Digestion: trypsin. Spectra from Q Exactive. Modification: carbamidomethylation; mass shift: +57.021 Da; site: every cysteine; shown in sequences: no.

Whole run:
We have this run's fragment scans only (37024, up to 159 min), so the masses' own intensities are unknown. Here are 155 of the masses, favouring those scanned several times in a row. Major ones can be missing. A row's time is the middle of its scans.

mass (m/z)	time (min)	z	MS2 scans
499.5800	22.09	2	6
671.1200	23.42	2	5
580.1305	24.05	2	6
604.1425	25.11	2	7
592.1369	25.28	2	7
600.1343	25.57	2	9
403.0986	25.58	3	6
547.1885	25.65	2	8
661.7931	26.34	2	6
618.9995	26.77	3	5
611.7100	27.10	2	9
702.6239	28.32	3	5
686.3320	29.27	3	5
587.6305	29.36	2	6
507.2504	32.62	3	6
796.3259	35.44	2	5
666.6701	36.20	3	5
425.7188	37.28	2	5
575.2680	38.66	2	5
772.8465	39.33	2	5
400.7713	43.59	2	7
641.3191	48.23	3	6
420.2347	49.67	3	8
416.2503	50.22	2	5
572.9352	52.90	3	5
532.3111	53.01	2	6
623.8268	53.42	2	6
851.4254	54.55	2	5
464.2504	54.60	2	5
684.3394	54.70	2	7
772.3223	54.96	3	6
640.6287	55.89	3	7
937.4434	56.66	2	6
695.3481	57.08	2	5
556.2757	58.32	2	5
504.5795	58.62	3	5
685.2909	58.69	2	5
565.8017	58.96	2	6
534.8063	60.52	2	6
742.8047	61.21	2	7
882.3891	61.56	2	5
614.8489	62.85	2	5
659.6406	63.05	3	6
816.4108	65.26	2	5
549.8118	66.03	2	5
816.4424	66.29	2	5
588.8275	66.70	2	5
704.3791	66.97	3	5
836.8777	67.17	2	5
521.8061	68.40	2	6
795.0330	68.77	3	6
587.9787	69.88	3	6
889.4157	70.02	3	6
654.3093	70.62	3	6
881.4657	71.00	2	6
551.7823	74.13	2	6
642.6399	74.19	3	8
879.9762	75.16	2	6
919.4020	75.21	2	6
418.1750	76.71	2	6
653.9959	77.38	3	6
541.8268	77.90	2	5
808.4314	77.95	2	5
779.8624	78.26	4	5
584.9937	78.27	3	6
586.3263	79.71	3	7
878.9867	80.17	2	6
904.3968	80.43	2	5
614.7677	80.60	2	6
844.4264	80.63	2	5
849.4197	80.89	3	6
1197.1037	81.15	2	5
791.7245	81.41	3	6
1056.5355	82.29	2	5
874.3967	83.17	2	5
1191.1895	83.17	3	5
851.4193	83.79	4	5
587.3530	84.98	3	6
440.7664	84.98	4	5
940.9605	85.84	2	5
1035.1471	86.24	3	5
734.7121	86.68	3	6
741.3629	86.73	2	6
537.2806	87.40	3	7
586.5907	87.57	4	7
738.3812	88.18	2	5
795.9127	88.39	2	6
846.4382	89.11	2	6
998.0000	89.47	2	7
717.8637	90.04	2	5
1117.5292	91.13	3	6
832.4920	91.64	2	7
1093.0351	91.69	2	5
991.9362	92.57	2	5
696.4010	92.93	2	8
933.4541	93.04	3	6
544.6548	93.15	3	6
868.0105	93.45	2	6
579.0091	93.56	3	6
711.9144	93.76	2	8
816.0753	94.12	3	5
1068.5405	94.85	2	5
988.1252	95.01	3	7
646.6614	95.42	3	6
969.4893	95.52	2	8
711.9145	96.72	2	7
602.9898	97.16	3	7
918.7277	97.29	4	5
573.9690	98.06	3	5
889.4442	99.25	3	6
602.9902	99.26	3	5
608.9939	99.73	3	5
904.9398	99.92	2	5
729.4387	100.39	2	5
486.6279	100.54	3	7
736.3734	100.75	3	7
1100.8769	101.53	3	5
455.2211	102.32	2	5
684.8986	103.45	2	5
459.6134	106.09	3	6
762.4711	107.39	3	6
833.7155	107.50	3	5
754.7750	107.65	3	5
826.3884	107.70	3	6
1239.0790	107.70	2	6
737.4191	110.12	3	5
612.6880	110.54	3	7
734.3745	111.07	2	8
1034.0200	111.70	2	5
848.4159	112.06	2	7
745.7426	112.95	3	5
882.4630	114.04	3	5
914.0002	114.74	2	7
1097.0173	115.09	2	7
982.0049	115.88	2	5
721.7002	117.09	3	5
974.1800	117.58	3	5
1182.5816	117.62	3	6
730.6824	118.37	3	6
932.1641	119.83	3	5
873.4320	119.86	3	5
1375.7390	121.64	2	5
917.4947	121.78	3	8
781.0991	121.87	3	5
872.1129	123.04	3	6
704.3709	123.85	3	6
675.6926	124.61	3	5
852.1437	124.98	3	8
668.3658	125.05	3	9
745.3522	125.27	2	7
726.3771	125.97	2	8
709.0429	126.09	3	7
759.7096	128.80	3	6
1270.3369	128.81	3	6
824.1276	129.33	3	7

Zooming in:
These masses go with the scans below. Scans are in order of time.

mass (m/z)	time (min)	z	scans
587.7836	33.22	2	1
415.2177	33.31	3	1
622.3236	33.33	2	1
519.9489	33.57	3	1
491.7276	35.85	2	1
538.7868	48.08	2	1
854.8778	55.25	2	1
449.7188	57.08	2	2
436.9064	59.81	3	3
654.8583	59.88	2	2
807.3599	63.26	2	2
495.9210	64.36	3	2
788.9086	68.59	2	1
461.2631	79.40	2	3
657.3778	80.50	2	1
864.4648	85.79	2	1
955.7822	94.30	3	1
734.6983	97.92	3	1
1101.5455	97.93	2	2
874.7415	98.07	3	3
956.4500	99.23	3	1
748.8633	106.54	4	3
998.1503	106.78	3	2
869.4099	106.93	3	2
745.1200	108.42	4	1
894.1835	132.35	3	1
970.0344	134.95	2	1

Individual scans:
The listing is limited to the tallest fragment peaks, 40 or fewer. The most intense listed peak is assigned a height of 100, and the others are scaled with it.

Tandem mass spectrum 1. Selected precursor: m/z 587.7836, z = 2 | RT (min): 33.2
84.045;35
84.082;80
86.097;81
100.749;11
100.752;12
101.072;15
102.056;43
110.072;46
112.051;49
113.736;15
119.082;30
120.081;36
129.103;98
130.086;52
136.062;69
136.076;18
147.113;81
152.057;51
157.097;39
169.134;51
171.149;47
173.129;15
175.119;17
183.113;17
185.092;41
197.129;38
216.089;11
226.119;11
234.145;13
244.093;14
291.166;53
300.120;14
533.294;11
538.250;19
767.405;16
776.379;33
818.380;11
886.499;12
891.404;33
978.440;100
Assignments: y1+ +K 147.113; y2+ +S 234.145; y3+ +G 291.166; y5+ +LE 533.294; y7+ +NE 776.379; y8+ +D 891.404; y9+ +S 978.440; y10++ +P 538.250; b2+ +VP 197.129; y1-H2O+ 129.103; y1-NH3+ 130.086; a2+ 169.134; int(PSD) 300.120; immonium E-H2O 84.045; immonium K-NH3 84.082; immonium L/I 86.097; immonium E 102.056
Proposed peptide: VPSDNELEGSK
Match confidence: 99%

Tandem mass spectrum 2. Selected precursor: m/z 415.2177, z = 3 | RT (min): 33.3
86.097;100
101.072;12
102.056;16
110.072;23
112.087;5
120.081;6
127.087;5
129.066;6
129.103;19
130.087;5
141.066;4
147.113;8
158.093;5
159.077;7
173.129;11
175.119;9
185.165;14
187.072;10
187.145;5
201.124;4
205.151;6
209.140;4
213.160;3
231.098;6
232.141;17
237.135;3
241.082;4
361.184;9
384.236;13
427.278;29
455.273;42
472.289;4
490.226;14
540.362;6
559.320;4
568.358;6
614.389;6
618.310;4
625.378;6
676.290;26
Assignments: y1+ +R 175.119; y2+ +G 232.141; y3+ +E 361.184; y4+ +E 490.226; y6+ +GE 676.290; b3+ +RLN 384.236; b4+ +A 455.273; b5+ +L 568.358; b6+ +G 625.378; y1-NH3+ 158.093; b2-NH3++ 127.087; a4+ 427.278; a5+ 540.362; int(GE-CO) 159.077; int(GE) 187.072; immonium L/I 86.097; immonium E 102.056; immonium R-NH3 112.087
Proposed peptide: RLNALGEEEGR
Match confidence: 99%

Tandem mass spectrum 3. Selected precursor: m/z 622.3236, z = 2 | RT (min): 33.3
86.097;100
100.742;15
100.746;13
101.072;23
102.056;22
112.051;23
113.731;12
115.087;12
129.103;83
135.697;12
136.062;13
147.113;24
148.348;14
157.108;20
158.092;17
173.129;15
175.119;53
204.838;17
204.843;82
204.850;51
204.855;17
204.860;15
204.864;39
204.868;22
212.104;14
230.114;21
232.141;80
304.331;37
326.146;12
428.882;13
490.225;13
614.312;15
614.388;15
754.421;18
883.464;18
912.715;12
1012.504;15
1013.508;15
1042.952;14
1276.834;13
Same neutral mass as scan 2, at another charge and at about the same time. The peaks in common include that scan's y1+, y2+ and y4+.
Assignments: y1+ +R 175.119; y2+ +G 232.141; y4+ +EE 490.225; b7+ 754.421; b8+ +E 883.464; b9+ +E 1012.504; y1-H2O+ 157.108; y1-NH3+ 158.092; immonium L/I 86.097; immonium E 102.056; b9+ M+1 1013.508
Proposed peptide: RLNALGEEEGR
Match confidence: 90%

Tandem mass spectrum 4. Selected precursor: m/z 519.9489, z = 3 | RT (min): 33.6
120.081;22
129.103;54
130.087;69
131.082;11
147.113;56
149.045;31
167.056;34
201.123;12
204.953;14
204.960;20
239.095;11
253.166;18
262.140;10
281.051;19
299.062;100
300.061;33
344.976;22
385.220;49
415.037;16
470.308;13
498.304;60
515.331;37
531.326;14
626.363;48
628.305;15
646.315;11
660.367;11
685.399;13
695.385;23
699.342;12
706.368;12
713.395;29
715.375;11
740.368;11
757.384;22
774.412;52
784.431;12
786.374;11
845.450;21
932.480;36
Assignments: y1+ +K 147.113; y2+ +D 262.140; y4+ +RL 531.326; y5+ +E 660.367; y6+ +N 774.412; y7+ +A 845.450; y8+ +S 932.480; b3+ +IRD 385.220; b4+ +L 498.304; b5+ +Q 626.363; b6+ +S 713.395; b7+ +A 784.431; b12++ 706.368; y1-H2O+ 129.103; y1-NH3+ 130.087; y6-NH3+ 757.384; b2-NH3+ 253.166; b6-H2O+ 695.385; a4+ 470.308; a6+ 685.399
Proposed peptide: IRDLQSANERLDK
Match confidence: 99%

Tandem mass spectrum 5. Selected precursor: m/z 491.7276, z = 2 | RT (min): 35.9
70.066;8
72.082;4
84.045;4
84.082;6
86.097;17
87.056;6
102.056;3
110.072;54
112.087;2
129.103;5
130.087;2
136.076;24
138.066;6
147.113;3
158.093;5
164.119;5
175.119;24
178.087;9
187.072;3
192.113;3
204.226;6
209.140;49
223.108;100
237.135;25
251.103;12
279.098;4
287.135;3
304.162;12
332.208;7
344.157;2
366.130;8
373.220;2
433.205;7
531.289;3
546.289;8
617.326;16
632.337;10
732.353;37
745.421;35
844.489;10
Assignments: y1+ +R 175.119; y2+ +E 304.162; y3+ +E 433.205; y4+ +I 546.289; y5+ +A 617.326; y6+ +D 732.353; b2+ +SY 251.103; b3+ +D 366.130; y1-NH3+ 158.093; y2-NH3+ 287.135; a2+ 223.108; int(DA) 187.072; int(YD) 279.098; immonium E-H2O 84.045; immonium L/I 86.097; immonium E 102.056; immonium R-NH3 112.087; immonium Y 136.076
Proposed peptide: SYDAIEER
Match confidence: 99%

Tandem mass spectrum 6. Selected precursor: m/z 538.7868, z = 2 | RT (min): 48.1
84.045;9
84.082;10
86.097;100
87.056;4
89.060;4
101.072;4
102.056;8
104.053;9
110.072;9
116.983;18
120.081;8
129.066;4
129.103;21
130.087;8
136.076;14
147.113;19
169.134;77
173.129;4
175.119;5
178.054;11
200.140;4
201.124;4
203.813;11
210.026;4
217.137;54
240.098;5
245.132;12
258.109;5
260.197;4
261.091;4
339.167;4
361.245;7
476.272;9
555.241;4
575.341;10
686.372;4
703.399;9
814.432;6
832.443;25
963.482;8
Assignments: y1+ +K 147.113; y2+ +I 260.197; y3+ +T 361.245; y4+ +D 476.272; y5+ +V 575.341; y6+ +Q 703.399; y7+ +E 832.443; y8+ +M 963.482; b2+ +LM 245.132; y1-H2O+ 129.103; y1-NH3+ 130.087; y6-NH3+ 686.372; y7-H2O+ 814.432; a2+ 217.137; int(EQ-H2O) 240.098; int(EQ) 258.109; int(ME) 261.091; immonium E-H2O 84.045; immonium K-NH3 84.082; immonium L/I 86.097; immonium Q 101.072; immonium E 102.056; immonium M 104.053
Proposed peptide: LMEQVDTIK
Match confidence: 99%

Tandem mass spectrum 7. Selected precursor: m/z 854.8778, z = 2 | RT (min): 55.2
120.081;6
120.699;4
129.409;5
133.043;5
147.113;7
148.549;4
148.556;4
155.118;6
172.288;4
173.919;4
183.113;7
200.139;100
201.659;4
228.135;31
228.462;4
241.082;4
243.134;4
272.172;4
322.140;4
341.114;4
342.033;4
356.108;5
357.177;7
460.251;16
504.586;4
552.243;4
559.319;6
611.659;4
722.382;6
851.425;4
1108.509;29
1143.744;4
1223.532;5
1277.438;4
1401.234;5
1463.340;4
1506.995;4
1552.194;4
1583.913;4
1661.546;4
Assignments: y1+ +K 147.113; y4+ +NQA 460.251; y5+ +V 559.319; y6+ +Y 722.382; y7+ +E 851.425; y9+ +PC 1108.509; y10+ +D 1223.532; b2+ +NI 228.135; b3+ +E 357.177; a2+ 200.139; int(IE) 243.134; immonium C(cam) 133.043
Proposed peptide: NIEEDPCEYVNQAK
Match confidence: 99%

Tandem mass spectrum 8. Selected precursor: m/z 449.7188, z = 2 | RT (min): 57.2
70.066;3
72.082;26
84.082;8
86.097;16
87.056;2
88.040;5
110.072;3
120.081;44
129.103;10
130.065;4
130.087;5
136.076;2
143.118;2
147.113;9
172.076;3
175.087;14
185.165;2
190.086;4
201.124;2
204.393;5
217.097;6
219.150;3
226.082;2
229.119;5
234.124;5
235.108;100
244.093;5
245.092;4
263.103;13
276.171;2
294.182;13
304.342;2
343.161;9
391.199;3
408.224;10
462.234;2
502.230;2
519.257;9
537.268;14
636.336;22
Assignments: y1+ +K 147.113; y2+ +F 294.182; y3+ +N 408.224; y4+ +E 537.268; y5+ +V 636.336; b2+ +DF 263.103; y1-H2O+ 129.103; y1-NH3+ 130.087; y2-H2O+ 276.171; y3-NH3+ 391.199; y4-H2O+ 519.257; b2-H2O+ 245.092; a1+ 88.040; a2+ 235.108; int(VE-CO) 201.124; int(EN-H2O) 226.082; int(VE) 229.119; int(EN) 244.093; int(VEN) 343.161; immonium V 72.082; immonium K-NH3 84.082; immonium N 87.056; immonium F 120.081
Proposed peptide: DFVENFK
Match confidence: 95%

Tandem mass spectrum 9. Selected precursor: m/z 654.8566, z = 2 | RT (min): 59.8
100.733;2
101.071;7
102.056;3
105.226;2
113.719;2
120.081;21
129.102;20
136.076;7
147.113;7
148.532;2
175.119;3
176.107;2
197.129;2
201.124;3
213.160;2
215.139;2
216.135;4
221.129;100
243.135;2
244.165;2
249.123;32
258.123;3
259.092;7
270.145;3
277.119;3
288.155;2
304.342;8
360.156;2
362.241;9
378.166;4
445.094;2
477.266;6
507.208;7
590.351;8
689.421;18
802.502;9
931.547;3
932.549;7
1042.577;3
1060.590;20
Assignments: y1+ +K 147.113; y3+ +SK 362.241; y4+ +D 477.266; y5+ +L 590.351; y6+ +V 689.421; y7+ +I 802.502; y8+ +E 931.547; y9+ +E 1060.590; b2+ +TF 249.123; b3+ +E 378.166; b4+ +E 507.208; y1-H2O+ 129.102; y9-H2O+ 1042.577; b3-H2O+ 360.156; a2+ 221.129; int(IV) 213.160; int(EI-CO) 215.139; int(SK) 216.135; int(EI) 243.135; int(EE) 259.092; int(FE) 277.119; immonium E 102.056; immonium F 120.081
Proposed peptide: TFEEIVLDSKK
Match confidence: 99%

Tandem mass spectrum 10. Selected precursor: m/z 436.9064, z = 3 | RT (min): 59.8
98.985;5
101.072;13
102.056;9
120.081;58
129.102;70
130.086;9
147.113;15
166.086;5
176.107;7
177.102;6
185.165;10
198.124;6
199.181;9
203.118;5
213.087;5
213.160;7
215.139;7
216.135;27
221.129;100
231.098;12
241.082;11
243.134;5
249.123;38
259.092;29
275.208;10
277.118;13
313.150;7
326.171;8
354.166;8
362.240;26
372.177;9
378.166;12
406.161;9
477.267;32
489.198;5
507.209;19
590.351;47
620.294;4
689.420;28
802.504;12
Same neutral mass as scan 9, at another charge and at about the same time. The peaks in common include that scan's b3+, b4+, y1+, y3+, y4+, y5+, y6+ and y7+.
Assignments: y1+ +K 147.113; y2+ +K 275.208; y3+ +S 362.240; y4+ +D 477.267; y5+ +L 590.351; y6+ +V 689.420; y7+ +I 802.504; b2+ +TF 249.123; b3+ +E 378.166; b4+ +E 507.209; b5+ +I 620.294; y1-H2O+ 129.102; y1-NH3+ 130.086; b4-H2O+ 489.198; a2+ 221.129; int(IV-CO) 185.165; int(SK-H2O) 198.124; int(IV) 213.160; int(EI-CO) 215.139; int(SK) 216.135; int(EE-CO) 231.098; int(EE-H2O) 241.082; int(EI) 243.134; int(EE) 259.092; int(FE) 277.118; int(EEI-H2O) 354.166; int(EEI) 372.177; int(FEE) 406.161; immonium E 102.056; immonium F 120.081
Proposed peptide: TFEEIVLDSKK
Match confidence: 99%

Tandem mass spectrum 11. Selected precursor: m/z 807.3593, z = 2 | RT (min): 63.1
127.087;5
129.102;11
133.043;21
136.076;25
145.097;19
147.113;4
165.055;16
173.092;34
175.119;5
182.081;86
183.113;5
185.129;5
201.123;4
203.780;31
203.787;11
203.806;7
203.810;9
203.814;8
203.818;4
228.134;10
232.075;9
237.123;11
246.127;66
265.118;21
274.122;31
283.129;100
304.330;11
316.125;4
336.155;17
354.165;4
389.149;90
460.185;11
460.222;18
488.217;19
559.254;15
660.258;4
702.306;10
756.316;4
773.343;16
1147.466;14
Assignments: y1+ +Y 182.081; y2+ +T 283.129; y3+ +A 354.165; b2+ +CL 274.122; b3+ +D 389.149; b4+ +V 488.217; b5+ +A 559.254; b12+ 1147.466; y2-H2O+ 265.118; y3-H2O+ 336.155; a1+ 133.043; a2+ 246.127; a4+ 460.222; int(AT-CO) 145.097; int(AT) 173.092; int(IA) 185.129; int(NI) 228.134; int(GSGN) 316.125; immonium Y 136.076
Proposed peptide: CLDVAGSEGSGNIATY
Match confidence: 99%

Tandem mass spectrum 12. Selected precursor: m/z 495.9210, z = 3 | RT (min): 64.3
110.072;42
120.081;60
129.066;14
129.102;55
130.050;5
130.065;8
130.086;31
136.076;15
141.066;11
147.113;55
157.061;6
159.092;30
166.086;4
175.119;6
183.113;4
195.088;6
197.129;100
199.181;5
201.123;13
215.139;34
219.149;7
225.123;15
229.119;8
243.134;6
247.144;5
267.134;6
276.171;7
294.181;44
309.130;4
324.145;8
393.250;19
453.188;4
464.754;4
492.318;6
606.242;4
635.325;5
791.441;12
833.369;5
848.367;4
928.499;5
Assignments: y1+ +K 147.113; y2+ +F 294.181; y3+ +V 393.250; y3++ 197.129; y4+ +V 492.318; y7+ +GNQ 791.441; y8+ +H 928.499; y8++ 464.754; b2+ +EL 243.134; y1-H2O+ 129.102; y1-NH3+ 130.086; y2-H2O+ 276.171; b2-H2O+ 225.123; b7-H2O+ 848.367; a2+ 215.139; int(HG) 195.088; int(VF-CO) 219.149; int(VF) 247.144; int(HGN) 309.130; int(WH) 324.145; int(EWH) 453.188; immonium H 110.072; immonium F 120.081; immonium W 159.092
Proposed peptide: ELEWHGNQVVFK
Match confidence: 99%

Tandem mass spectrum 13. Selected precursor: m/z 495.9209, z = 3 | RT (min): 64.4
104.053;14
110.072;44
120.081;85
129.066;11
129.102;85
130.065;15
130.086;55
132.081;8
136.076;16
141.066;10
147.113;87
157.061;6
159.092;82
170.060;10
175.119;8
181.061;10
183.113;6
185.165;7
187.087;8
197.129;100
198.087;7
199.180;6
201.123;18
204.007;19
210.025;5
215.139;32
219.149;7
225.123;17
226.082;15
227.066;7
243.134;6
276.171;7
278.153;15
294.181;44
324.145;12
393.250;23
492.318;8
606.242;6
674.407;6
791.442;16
Same precursor as scan 12 and at about the same time. The peaks in common include scan 12's b2+, y1+, y2+, y3+, y3++, y4+ and y7+.
Assignments: y1+ +K 147.113; y2+ +F 294.181; y3+ +V 393.250; y3++ 197.129; y4+ +V 492.318; y7+ +GNQ 791.442; b2+ +EL 243.134; y1-H2O+ 129.102; y1-NH3+ 130.086; y2-H2O+ 276.171; b2-H2O+ 225.123; a2+ 215.139; int(WH) 324.145; immonium H 110.072; immonium F 120.081; immonium W 159.092
Proposed peptide: ELEWHGNQVVFK
Match confidence: 99%

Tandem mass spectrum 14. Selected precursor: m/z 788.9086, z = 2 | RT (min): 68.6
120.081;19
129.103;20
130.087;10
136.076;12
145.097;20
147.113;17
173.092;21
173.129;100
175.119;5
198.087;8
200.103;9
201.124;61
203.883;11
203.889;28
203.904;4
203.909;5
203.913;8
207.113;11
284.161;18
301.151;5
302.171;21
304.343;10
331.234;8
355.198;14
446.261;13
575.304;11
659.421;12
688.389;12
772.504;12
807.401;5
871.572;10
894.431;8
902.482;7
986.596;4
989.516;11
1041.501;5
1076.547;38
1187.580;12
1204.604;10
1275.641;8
Assignments: y1+ +K 147.113; y3+ +AI 331.234; y4+ +D 446.261; y5+ +E 575.304; y6+ +L 688.389; y8+ +DV 902.482; y9+ +S 989.516; y10+ +S 1076.547; y11+ +Q 1204.604; y12+ +A 1275.641; b2+ +SI 201.124; b3+ +T 302.171; y1-H2O+ 129.103; y1-NH3+ 130.087; y11-NH3+ 1187.580; b3-H2O+ 284.161; b4-H2O+ 355.198; a2+ 173.129; int(TA-CO) 145.097; int(TA) 173.092; int(AQ) 200.103; int(TAQ) 301.151
Proposed peptide: SITAQSSDVLEDAIK
Match confidence: 99%

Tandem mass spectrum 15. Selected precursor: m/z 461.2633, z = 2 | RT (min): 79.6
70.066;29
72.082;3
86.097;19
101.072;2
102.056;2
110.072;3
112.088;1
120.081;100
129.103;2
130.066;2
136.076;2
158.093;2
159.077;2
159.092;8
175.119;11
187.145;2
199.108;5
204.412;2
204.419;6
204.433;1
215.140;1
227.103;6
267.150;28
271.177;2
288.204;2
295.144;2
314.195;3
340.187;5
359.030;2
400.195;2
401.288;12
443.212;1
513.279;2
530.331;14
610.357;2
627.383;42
Assignments: y1+ +R 175.119; y2+ +L 288.204; y3+ +L 401.288; y4+ +E 530.331; y5+ +P 627.383; y5++ 314.195; b2+ +FF 295.144; y1-NH3+ 158.093; y2-NH3+ 271.177; y5-NH3+ 610.357; a2+ 267.150; int(PE-CO) 199.108; int(PE) 227.103; int(PEL) 340.187; immonium P 70.066; immonium L/I 86.097; immonium E 102.056; immonium R-NH3 112.088; immonium F 120.081
Proposed peptide: FFPELLR
Match confidence: 98%

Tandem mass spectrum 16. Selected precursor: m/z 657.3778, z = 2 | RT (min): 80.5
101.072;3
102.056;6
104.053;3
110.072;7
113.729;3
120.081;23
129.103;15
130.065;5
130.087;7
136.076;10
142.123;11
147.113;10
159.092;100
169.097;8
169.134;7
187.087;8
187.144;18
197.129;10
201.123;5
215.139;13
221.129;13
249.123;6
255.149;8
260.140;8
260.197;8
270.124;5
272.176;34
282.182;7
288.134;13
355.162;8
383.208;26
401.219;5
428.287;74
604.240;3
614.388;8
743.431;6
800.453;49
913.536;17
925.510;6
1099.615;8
Assignments: y1+ +K 147.113; y2+ +L 260.197; y4+ +PA 428.287; y6+ +SV 614.388; y7+ +E 743.431; y8+ +G 800.453; y9+ +I 913.536; y10+ +W 1099.615; b2+ +IT 215.139; b3+ +W 401.219; y1-H2O+ 129.103; y1-NH3+ 130.087; b2-H2O+ 197.129; b3-H2O+ 383.208; a2+ 187.144; int(PA) 169.097; int(TW-CO) 260.140; int(TW-H2O) 270.124; int(PAL) 282.182; int(TW) 288.134; immonium E 102.056; immonium W 159.092
Proposed peptide: ITWIGESVPALK
Match confidence: 99%

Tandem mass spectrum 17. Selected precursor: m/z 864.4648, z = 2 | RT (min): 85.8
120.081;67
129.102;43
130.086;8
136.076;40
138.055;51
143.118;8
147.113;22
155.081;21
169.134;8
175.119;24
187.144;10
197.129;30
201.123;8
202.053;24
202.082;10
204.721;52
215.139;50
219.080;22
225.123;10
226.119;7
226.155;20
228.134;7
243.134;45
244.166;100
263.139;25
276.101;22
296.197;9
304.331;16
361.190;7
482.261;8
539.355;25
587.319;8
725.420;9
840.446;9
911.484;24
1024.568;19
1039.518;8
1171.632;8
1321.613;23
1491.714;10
Assignments: y1+ +K 147.113; y2+ +P 244.166; y5+ +PVV 539.355; y7+ +GE 725.420; y8+ +D 840.446; y9+ +A 911.484; y10+ +L 1024.568; y11+ +F 1171.632; b2+ +EL 243.134; y1-H2O+ 129.102; y1-NH3+ 130.086; y2-H2O+ 226.155; b2-H2O+ 225.123; a2+ 215.139; int(PV-CO) 169.134; int(PV) 197.129; int(NS) 202.082; int(LN) 228.134; int(PVV) 296.197; immonium F 120.081
Proposed peptide: ELLNSFLADGEPVVPK
Match confidence: 99%

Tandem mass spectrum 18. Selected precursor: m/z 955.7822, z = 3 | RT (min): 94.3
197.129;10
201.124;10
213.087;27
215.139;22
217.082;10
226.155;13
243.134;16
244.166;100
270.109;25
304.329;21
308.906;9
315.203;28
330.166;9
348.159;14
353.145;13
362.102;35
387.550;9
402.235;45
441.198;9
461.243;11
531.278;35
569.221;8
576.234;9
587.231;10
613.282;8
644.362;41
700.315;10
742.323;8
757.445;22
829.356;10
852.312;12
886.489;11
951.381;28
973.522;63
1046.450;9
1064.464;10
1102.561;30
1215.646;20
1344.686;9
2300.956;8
Assignments: y2+ +PK 244.166; y3+ +A 315.203; y4+ +S 402.235; y5+ +E 531.278; y6+ +I 644.362; y7+ +I 757.445; y8+ +E 886.489; y9+ +S 973.522; y10+ +E 1102.561; y11+ +L 1215.646; y12+ +E 1344.686; b3+ +MDD 362.102; b7+ 852.312; b8+ +V 951.381; b9+ +I 1064.464; y2-H2O+ 226.155; b9-H2O+ 1046.450; int(IS) 201.124; int(PD) 213.087; int(LE-CO) 215.139; int(ES) 217.082; int(LE) 243.134; int(PDG) 270.109; int(LES) 330.166; int(TM(+15.99)V) 348.159; int(TM(+15.99)VI) 461.243; int(PDGTEL) 613.282
Proposed peptide: MDDLETM(+15.99)VISPDGTELESEIIESAPK
Match confidence: 98%

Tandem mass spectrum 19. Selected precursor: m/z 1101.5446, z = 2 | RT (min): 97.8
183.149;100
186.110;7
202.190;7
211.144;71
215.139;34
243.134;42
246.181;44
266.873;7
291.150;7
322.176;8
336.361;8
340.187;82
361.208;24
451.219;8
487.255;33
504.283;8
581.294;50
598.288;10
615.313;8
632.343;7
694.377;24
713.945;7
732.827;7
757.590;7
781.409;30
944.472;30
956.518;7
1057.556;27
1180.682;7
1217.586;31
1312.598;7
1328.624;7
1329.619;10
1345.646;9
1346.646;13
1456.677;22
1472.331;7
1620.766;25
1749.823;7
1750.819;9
Assignments: y2+ +VK 246.181; y3+ +D 361.208; y5+ +GY 581.294; y6+ +L 694.377; y7+ +S 781.409; y8+ +Y 944.472; y9+ +L 1057.556; y10+ +C 1217.586; y11+ +Q 1345.646; y13+ +FQ 1620.766; y14+ +E 1749.823; b2+ +LE 243.134; b3+ +P 340.187; y11-NH3+ 1328.624; y12-NH3+ 1456.677; b3-H2O+ 322.176; a2+ 215.139; int(PL-CO) 183.149; int(PL) 211.144; int(PLEF) 487.255; int(PLEFQ) 615.313; y11-NH3+ M+1 1329.619; y11+ M+1 1346.646; y14+ M+1 1750.819
Proposed peptide: LEPLEFQQCLYSLGYDVK
Match confidence: 99%

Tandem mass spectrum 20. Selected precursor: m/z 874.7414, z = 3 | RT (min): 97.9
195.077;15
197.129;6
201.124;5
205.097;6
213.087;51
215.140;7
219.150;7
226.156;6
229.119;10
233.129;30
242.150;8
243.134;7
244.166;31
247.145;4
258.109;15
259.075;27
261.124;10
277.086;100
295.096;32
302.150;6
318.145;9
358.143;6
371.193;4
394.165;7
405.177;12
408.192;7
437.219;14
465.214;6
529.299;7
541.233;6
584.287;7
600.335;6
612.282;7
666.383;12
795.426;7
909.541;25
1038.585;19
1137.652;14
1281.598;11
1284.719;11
Assignments: y2+ +EM(+15.99) 295.096; y3+ +V 394.165; y4+ +F 541.233; b11+ 1281.598; y2-H2O+ 277.086; int(LQE) 371.193; int(QEF) 405.177
Proposed peptide: IKVEHCNAEAELESTLQEFVEM(+15.99)
Match confidence: 60%
Also possible: other 40%

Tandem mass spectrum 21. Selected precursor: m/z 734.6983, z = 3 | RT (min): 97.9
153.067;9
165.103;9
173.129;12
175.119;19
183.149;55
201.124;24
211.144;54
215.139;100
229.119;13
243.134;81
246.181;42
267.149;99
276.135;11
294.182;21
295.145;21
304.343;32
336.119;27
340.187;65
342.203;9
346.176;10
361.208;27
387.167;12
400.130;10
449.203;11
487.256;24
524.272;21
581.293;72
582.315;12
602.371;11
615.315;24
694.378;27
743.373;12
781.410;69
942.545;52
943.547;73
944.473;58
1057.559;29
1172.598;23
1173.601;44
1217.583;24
The same neutral mass as scan 19, at another charge and at about the same time. The peaks in common include that scan's y2+, y3+, y5+, y6+, y7+, y8+, y9+ and y10+.
Assignments: y2+ +VK 246.181; y3+ +D 361.208; y4+ +Y 524.272; y5+ +G 581.293; y6+ +L 694.378; y7+ +S 781.410; y8+ +Y 944.473; y9+ +L 1057.559; y10+ +C 1217.583; b2+ +LE 243.134; b3+ +P 340.187; b5+ +LE 582.315; a2+ 215.139; int(SL-CO) 173.129; int(PL-CO) 183.149; int(SL) 201.124; int(PL) 211.144; int(FQ) 276.135; int(GYD) 336.119; int(LGYD) 449.203; int(PLEF) 487.256; int(PLEFQ) 615.315; int(PLEFQQ) 743.373
Proposed peptide: LEPLEFQQCLYSLGYDVK
Match confidence: 99%

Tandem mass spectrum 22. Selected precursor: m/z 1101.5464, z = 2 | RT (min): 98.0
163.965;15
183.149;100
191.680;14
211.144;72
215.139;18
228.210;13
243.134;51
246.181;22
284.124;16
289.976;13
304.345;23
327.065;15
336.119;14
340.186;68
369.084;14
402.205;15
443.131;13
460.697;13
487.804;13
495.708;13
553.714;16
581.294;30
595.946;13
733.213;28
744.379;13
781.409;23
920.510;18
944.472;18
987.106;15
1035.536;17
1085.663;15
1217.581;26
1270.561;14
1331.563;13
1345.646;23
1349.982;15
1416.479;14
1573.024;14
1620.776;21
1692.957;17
The same precursor as scan 19 and at about the same time. Shared peaks include scan 19's b3+, y2+, y5+, y7+, y8+, y10+, y11+ and y13+.
Assignments: y2+ +VK 246.181; y5+ +GYD 581.294; y7+ +SL 781.409; y8+ +Y 944.472; y10+ +CL 1217.581; y11+ +Q 1345.646; y13+ +FQ 1620.776; b2+ +LE 243.134; b3+ +P 340.186; a2+ 215.139; int(GYD) 336.119
Proposed peptide: LEPLEFQQCLYSLGYDVK
Match confidence: 99%

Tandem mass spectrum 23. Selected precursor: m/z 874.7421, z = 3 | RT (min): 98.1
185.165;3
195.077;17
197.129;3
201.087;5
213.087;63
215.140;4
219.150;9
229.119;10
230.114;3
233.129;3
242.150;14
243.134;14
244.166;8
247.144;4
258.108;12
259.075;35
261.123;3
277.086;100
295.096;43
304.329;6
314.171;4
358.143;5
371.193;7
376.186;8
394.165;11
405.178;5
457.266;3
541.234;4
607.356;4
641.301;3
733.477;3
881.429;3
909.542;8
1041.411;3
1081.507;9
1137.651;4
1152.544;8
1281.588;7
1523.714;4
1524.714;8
Assignments: y2+ +EM(+15.99) 295.096; y3+ +V 394.165; y4+ +F 541.234; b5+ 607.356; b7+ +CN 881.429; b9+ +AE 1081.507; b10+ +A 1152.544; b11+ +E 1281.588; b11++ 641.301; b13+ +LE 1523.714; y2-H2O+ 277.086; int(TL-H2O) 197.129; int(AE) 201.087; int(TL) 215.140; int(FV-CO) 219.150; int(VE) 229.119; int(QE-CO) 230.114; int(LQ) 242.150; int(EL) 243.134; int(FV) 247.144; int(QE) 258.108; int(AEL) 314.171; int(LQE) 371.193; int(EFV) 376.186; int(QEF) 405.178
Proposed peptide: IKVEHCNAEAELESTLQEFVEM(+15.99)
Match confidence: 90%

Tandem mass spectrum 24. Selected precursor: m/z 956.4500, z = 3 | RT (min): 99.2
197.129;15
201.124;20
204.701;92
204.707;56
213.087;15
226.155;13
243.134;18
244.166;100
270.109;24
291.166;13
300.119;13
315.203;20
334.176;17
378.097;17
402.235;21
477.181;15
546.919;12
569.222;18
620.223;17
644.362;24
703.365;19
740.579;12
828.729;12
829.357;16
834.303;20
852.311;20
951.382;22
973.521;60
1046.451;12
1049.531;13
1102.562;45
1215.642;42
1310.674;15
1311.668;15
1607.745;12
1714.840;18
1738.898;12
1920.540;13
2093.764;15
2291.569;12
Assignments: y2+ +PK 244.166; y3+ +A 315.203; y4+ +S 402.235; y6+ +IE 644.362; y9+ +SEI 973.521; y10+ +E 1102.562; y11+ +L 1215.642; y16+ 1714.840; b3+ +M(+15.99)DD 378.097; b5+ +LE 620.223; b7+ +TM 852.311; b8+ +V 951.382; y2-H2O+ 226.155; b7-H2O+ 834.303; b9-H2O+ 1046.451; int(IS) 201.124; int(PD) 213.087; int(LE) 243.134; int(PDG) 270.109; int(SPD) 300.119
Proposed peptide: M(+15.99)DDLETMVISPDGTELESEIIESAPK isolated at M+2
Match confidence: 90%

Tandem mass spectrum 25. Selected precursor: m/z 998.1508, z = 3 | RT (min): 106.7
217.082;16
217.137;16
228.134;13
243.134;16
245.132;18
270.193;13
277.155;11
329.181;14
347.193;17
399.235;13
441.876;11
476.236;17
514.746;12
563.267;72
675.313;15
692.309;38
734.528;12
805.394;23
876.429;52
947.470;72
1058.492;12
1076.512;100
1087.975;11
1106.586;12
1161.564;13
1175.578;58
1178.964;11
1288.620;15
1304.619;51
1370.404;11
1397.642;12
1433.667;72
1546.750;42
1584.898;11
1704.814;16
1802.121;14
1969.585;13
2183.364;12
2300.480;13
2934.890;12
Assignments: y3+ +EAK 347.193; y4+ +E 476.236; y5+ +S 563.267; y6+ +E 692.309; y7+ +L 805.394; y8+ +A 876.429; y9+ +A 947.470; y10+ +E 1076.512; y11+ +V 1175.578; y12+ +E 1304.619; y13+ +E 1433.667; y14+ +L 1546.750; y16+ +SA 1704.814; b2+ +RL 270.193; b3+ +E 399.235; b5+ +M(+15.99)E 675.313; b10+ 1288.620; y3-H2O+ 329.181; y10-H2O+ 1058.492; int(ES) 217.082; int(LE) 243.134
Proposed peptide: RLEM(+15.99)EKDELQSALEEVEAALESEEAK
Match confidence: 99%

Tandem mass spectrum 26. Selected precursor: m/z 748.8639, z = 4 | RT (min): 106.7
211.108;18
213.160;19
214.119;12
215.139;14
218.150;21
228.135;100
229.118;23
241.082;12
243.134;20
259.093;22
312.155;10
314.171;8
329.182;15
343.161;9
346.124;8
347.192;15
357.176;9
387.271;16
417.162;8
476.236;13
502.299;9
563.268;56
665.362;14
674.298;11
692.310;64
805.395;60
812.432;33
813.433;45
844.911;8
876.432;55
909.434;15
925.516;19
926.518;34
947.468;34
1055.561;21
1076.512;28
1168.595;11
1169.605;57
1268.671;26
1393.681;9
Same neutral mass as scan 25, in a different charge state and at about the same time. Recurring here: scan 25's y3+, y4+, y5+, y6+, y7+, y8+, y9+ and y10+.
Assignments: y2+ +AK 218.150; y3+ +E 347.192; y4+ +E 476.236; y5+ +S 563.268; y6+ +E 692.310; y7+ +L 805.395; y8+ +A 876.432; y9+ +A 947.468; y10+ +E 1076.512; b14++ 844.911; b15++ +E 909.434; y3-H2O+ 329.182; y6-H2O+ 674.298; int(EV-H2O) 211.108; int(LE-CO) 215.139; int(EV) 229.118; int(EE-H2O) 241.082; int(LE) 243.134; int(EE) 259.093; int(ALE) 314.171; int(ESE) 346.124; int(SEEA) 417.162
Proposed peptide: RLEM(+15.99)EKDELQSALEEVEAALESEEAK
Match confidence: 90%

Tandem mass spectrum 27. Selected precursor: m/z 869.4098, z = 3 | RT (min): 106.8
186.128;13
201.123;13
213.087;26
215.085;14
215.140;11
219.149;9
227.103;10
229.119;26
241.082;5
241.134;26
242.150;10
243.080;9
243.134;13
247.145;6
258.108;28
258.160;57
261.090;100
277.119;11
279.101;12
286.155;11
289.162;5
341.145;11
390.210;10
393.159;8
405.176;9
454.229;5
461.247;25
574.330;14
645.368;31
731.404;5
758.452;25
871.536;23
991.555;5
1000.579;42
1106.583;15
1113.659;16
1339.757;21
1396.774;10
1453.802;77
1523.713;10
Assignments: y2+ +EM 279.101; b13+ 1523.713; y2-H2O+ 261.090
Proposed peptide: IKVEHCNAEAELESTLQEFVEM
Match confidence: 60%
Also possible: other 40%
Looks chimeric with: WVGGPEIELIAIATGGR [z=2] - b2+ 286.155; y3+ 289.162; y4+ 390.210; y5+ 461.247; y6+ 574.330; y7+ 645.368; y8+ 758.452; y9+ 871.536; y10+ 1000.579; y11+ 1113.659; y13+ 1339.757; y14+ 1396.774; y15+ 1453.802

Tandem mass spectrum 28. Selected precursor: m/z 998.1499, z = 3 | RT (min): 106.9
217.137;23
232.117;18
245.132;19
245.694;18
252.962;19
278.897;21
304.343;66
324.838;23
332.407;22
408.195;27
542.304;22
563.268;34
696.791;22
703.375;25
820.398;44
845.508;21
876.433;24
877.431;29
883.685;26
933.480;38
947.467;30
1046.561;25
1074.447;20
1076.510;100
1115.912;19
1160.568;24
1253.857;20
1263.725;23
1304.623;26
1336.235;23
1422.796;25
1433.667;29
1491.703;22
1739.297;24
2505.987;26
Same neutral mass as scan 26, in a different charge state and at about the same time. The peaks in common include scan 26's y5+, y8+, y9+ and y10+.
Assignments: y5+ 563.268; y8+ +ALE 876.433; y9+ +A 947.467; y10+ +E 1076.510; y12+ +EV 1304.623; y13+ +E 1433.667; b9+ 1160.568
Proposed peptide: RLEM(+15.99)EKDELQSALEEVEAALESEEAK
Match confidence: 90%

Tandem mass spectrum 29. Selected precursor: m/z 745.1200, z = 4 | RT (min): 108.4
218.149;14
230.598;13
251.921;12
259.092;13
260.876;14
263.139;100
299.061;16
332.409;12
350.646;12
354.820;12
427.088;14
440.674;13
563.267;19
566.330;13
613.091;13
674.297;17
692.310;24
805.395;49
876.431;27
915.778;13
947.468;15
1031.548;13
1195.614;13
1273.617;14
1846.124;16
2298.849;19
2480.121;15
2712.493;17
Assignments: y2+ +AK 218.149; y5+ +SEE 563.267; y6+ +E 692.310; y7+ +L 805.395; y8+ +A 876.431; y9+ +A 947.468; b6+++ 263.139; y6-H2O+ 674.297; int(EE) 259.092
Proposed peptide: RLEMEKDELQSALEEVEAALESEEAK isolated at M+1
Match confidence: 85%
Also possible: other 15%

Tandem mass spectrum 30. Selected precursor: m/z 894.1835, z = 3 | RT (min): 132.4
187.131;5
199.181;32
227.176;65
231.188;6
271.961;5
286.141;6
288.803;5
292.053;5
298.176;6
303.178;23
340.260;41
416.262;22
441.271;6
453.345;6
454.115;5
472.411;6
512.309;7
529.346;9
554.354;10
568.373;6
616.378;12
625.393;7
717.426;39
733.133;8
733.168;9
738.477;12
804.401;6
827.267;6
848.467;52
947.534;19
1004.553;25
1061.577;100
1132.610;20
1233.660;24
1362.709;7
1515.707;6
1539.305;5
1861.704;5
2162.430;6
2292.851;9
Assignments: y2+ +QR 303.178; y3+ +I 416.262; y4+ +L 529.346; y5+ +S 616.378; y6+ +T 717.426; y7+ +M 848.467; y8+ +V 947.534; y9+ +G 1004.553; y10+ +G 1061.577; y11+ +A 1132.610; y12+ +T 1233.660; y13+ +E 1362.709; b2+ +LL 227.176; b3+ +L 340.260; b4+ +L 453.345; b5+ +D 568.373; b7+ +VA 738.477; a2+ 199.181; int(DVA) 286.141; int(PLS) 298.176; int(LLDV) 441.271
Proposed peptide: LLLLDVAPLSLGIETAGGVMTSLIQR
Match confidence: 99%

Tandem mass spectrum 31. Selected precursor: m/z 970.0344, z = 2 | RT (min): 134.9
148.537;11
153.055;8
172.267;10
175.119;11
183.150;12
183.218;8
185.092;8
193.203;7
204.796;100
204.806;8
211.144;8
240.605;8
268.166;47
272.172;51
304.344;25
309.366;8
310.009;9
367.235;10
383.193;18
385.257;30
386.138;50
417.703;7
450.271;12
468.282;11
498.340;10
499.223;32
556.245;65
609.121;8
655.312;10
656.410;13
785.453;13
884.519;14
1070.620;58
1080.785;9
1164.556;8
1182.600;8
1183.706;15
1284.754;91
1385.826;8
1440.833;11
Assignments: y1+ +R 175.119; y2+ +P 272.172; y3+ +L 385.257; y4+ +L 498.340; y6+ +AS 656.410; y7+ +E 785.453; y8+ +V 884.519; y10+ +SV 1070.620; y11+ +I 1183.706; y12+ +T 1284.754; y14+ +GV 1440.833; b3+ +(+42.01)-MDP 386.138; b4+ +L 499.223; b5+ +G 556.245; b6+ +V 655.312; int(PL-CO) 183.150; int(PL) 211.144; int(PLG) 268.166; int(PLGV) 367.235; int(DPLG) 383.193; int(PLGVT) 468.282
Proposed peptide: (+42.01)-MDPLGVTISVVEASLLPR
Match confidence: 99%

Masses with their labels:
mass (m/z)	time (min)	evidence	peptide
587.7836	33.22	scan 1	VPSDNELEGSK
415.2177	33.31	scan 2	RLNALGEEEGR
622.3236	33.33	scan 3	RLNALGEEEGR
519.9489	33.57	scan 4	IRDLQSANERLDK
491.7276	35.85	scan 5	SYDAIEER
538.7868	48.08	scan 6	LMEQVDTIK
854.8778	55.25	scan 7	NIEEDPCEYVNQAK
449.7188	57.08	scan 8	DFVENFK
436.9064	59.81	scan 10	TFEEIVLDSKK
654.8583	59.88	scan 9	TFEEIVLDSKK
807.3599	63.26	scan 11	CLDVAGSEGSGNIATY
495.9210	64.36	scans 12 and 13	ELEWHGNQVVFK
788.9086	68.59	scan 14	SITAQSSDVLEDAIK
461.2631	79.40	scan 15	FFPELLR
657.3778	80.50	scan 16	ITWIGESVPALK
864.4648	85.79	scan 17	ELLNSFLADGEPVVPK
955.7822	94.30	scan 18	MDDLETM(+15.99)VISPDGTELESEIIESAPK
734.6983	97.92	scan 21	LEPLEFQQCLYSLGYDVK
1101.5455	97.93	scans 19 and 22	LEPLEFQQCLYSLGYDVK
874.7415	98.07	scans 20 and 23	IKVEHCNAEAELESTLQEFVEM(+15.99)
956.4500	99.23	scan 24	M(+15.99)DDLETMVISPDGTELESEIIESAPK isolated at M+2
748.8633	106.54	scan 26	RLEM(+15.99)EKDELQSALEEVEAALESEEAK
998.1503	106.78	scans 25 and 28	RLEM(+15.99)EKDELQSALEEVEAALESEEAK
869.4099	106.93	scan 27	IKVEHCNAEAELESTLQEFVEM (uncertain)
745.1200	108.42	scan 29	RLEMEKDELQSALEEVEAALESEEAK isolated at M+1
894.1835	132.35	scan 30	LLLLDVAPLSLGIETAGGVMTSLIQR
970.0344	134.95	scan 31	(+42.01)-MDPLGVTISVVEASLLPR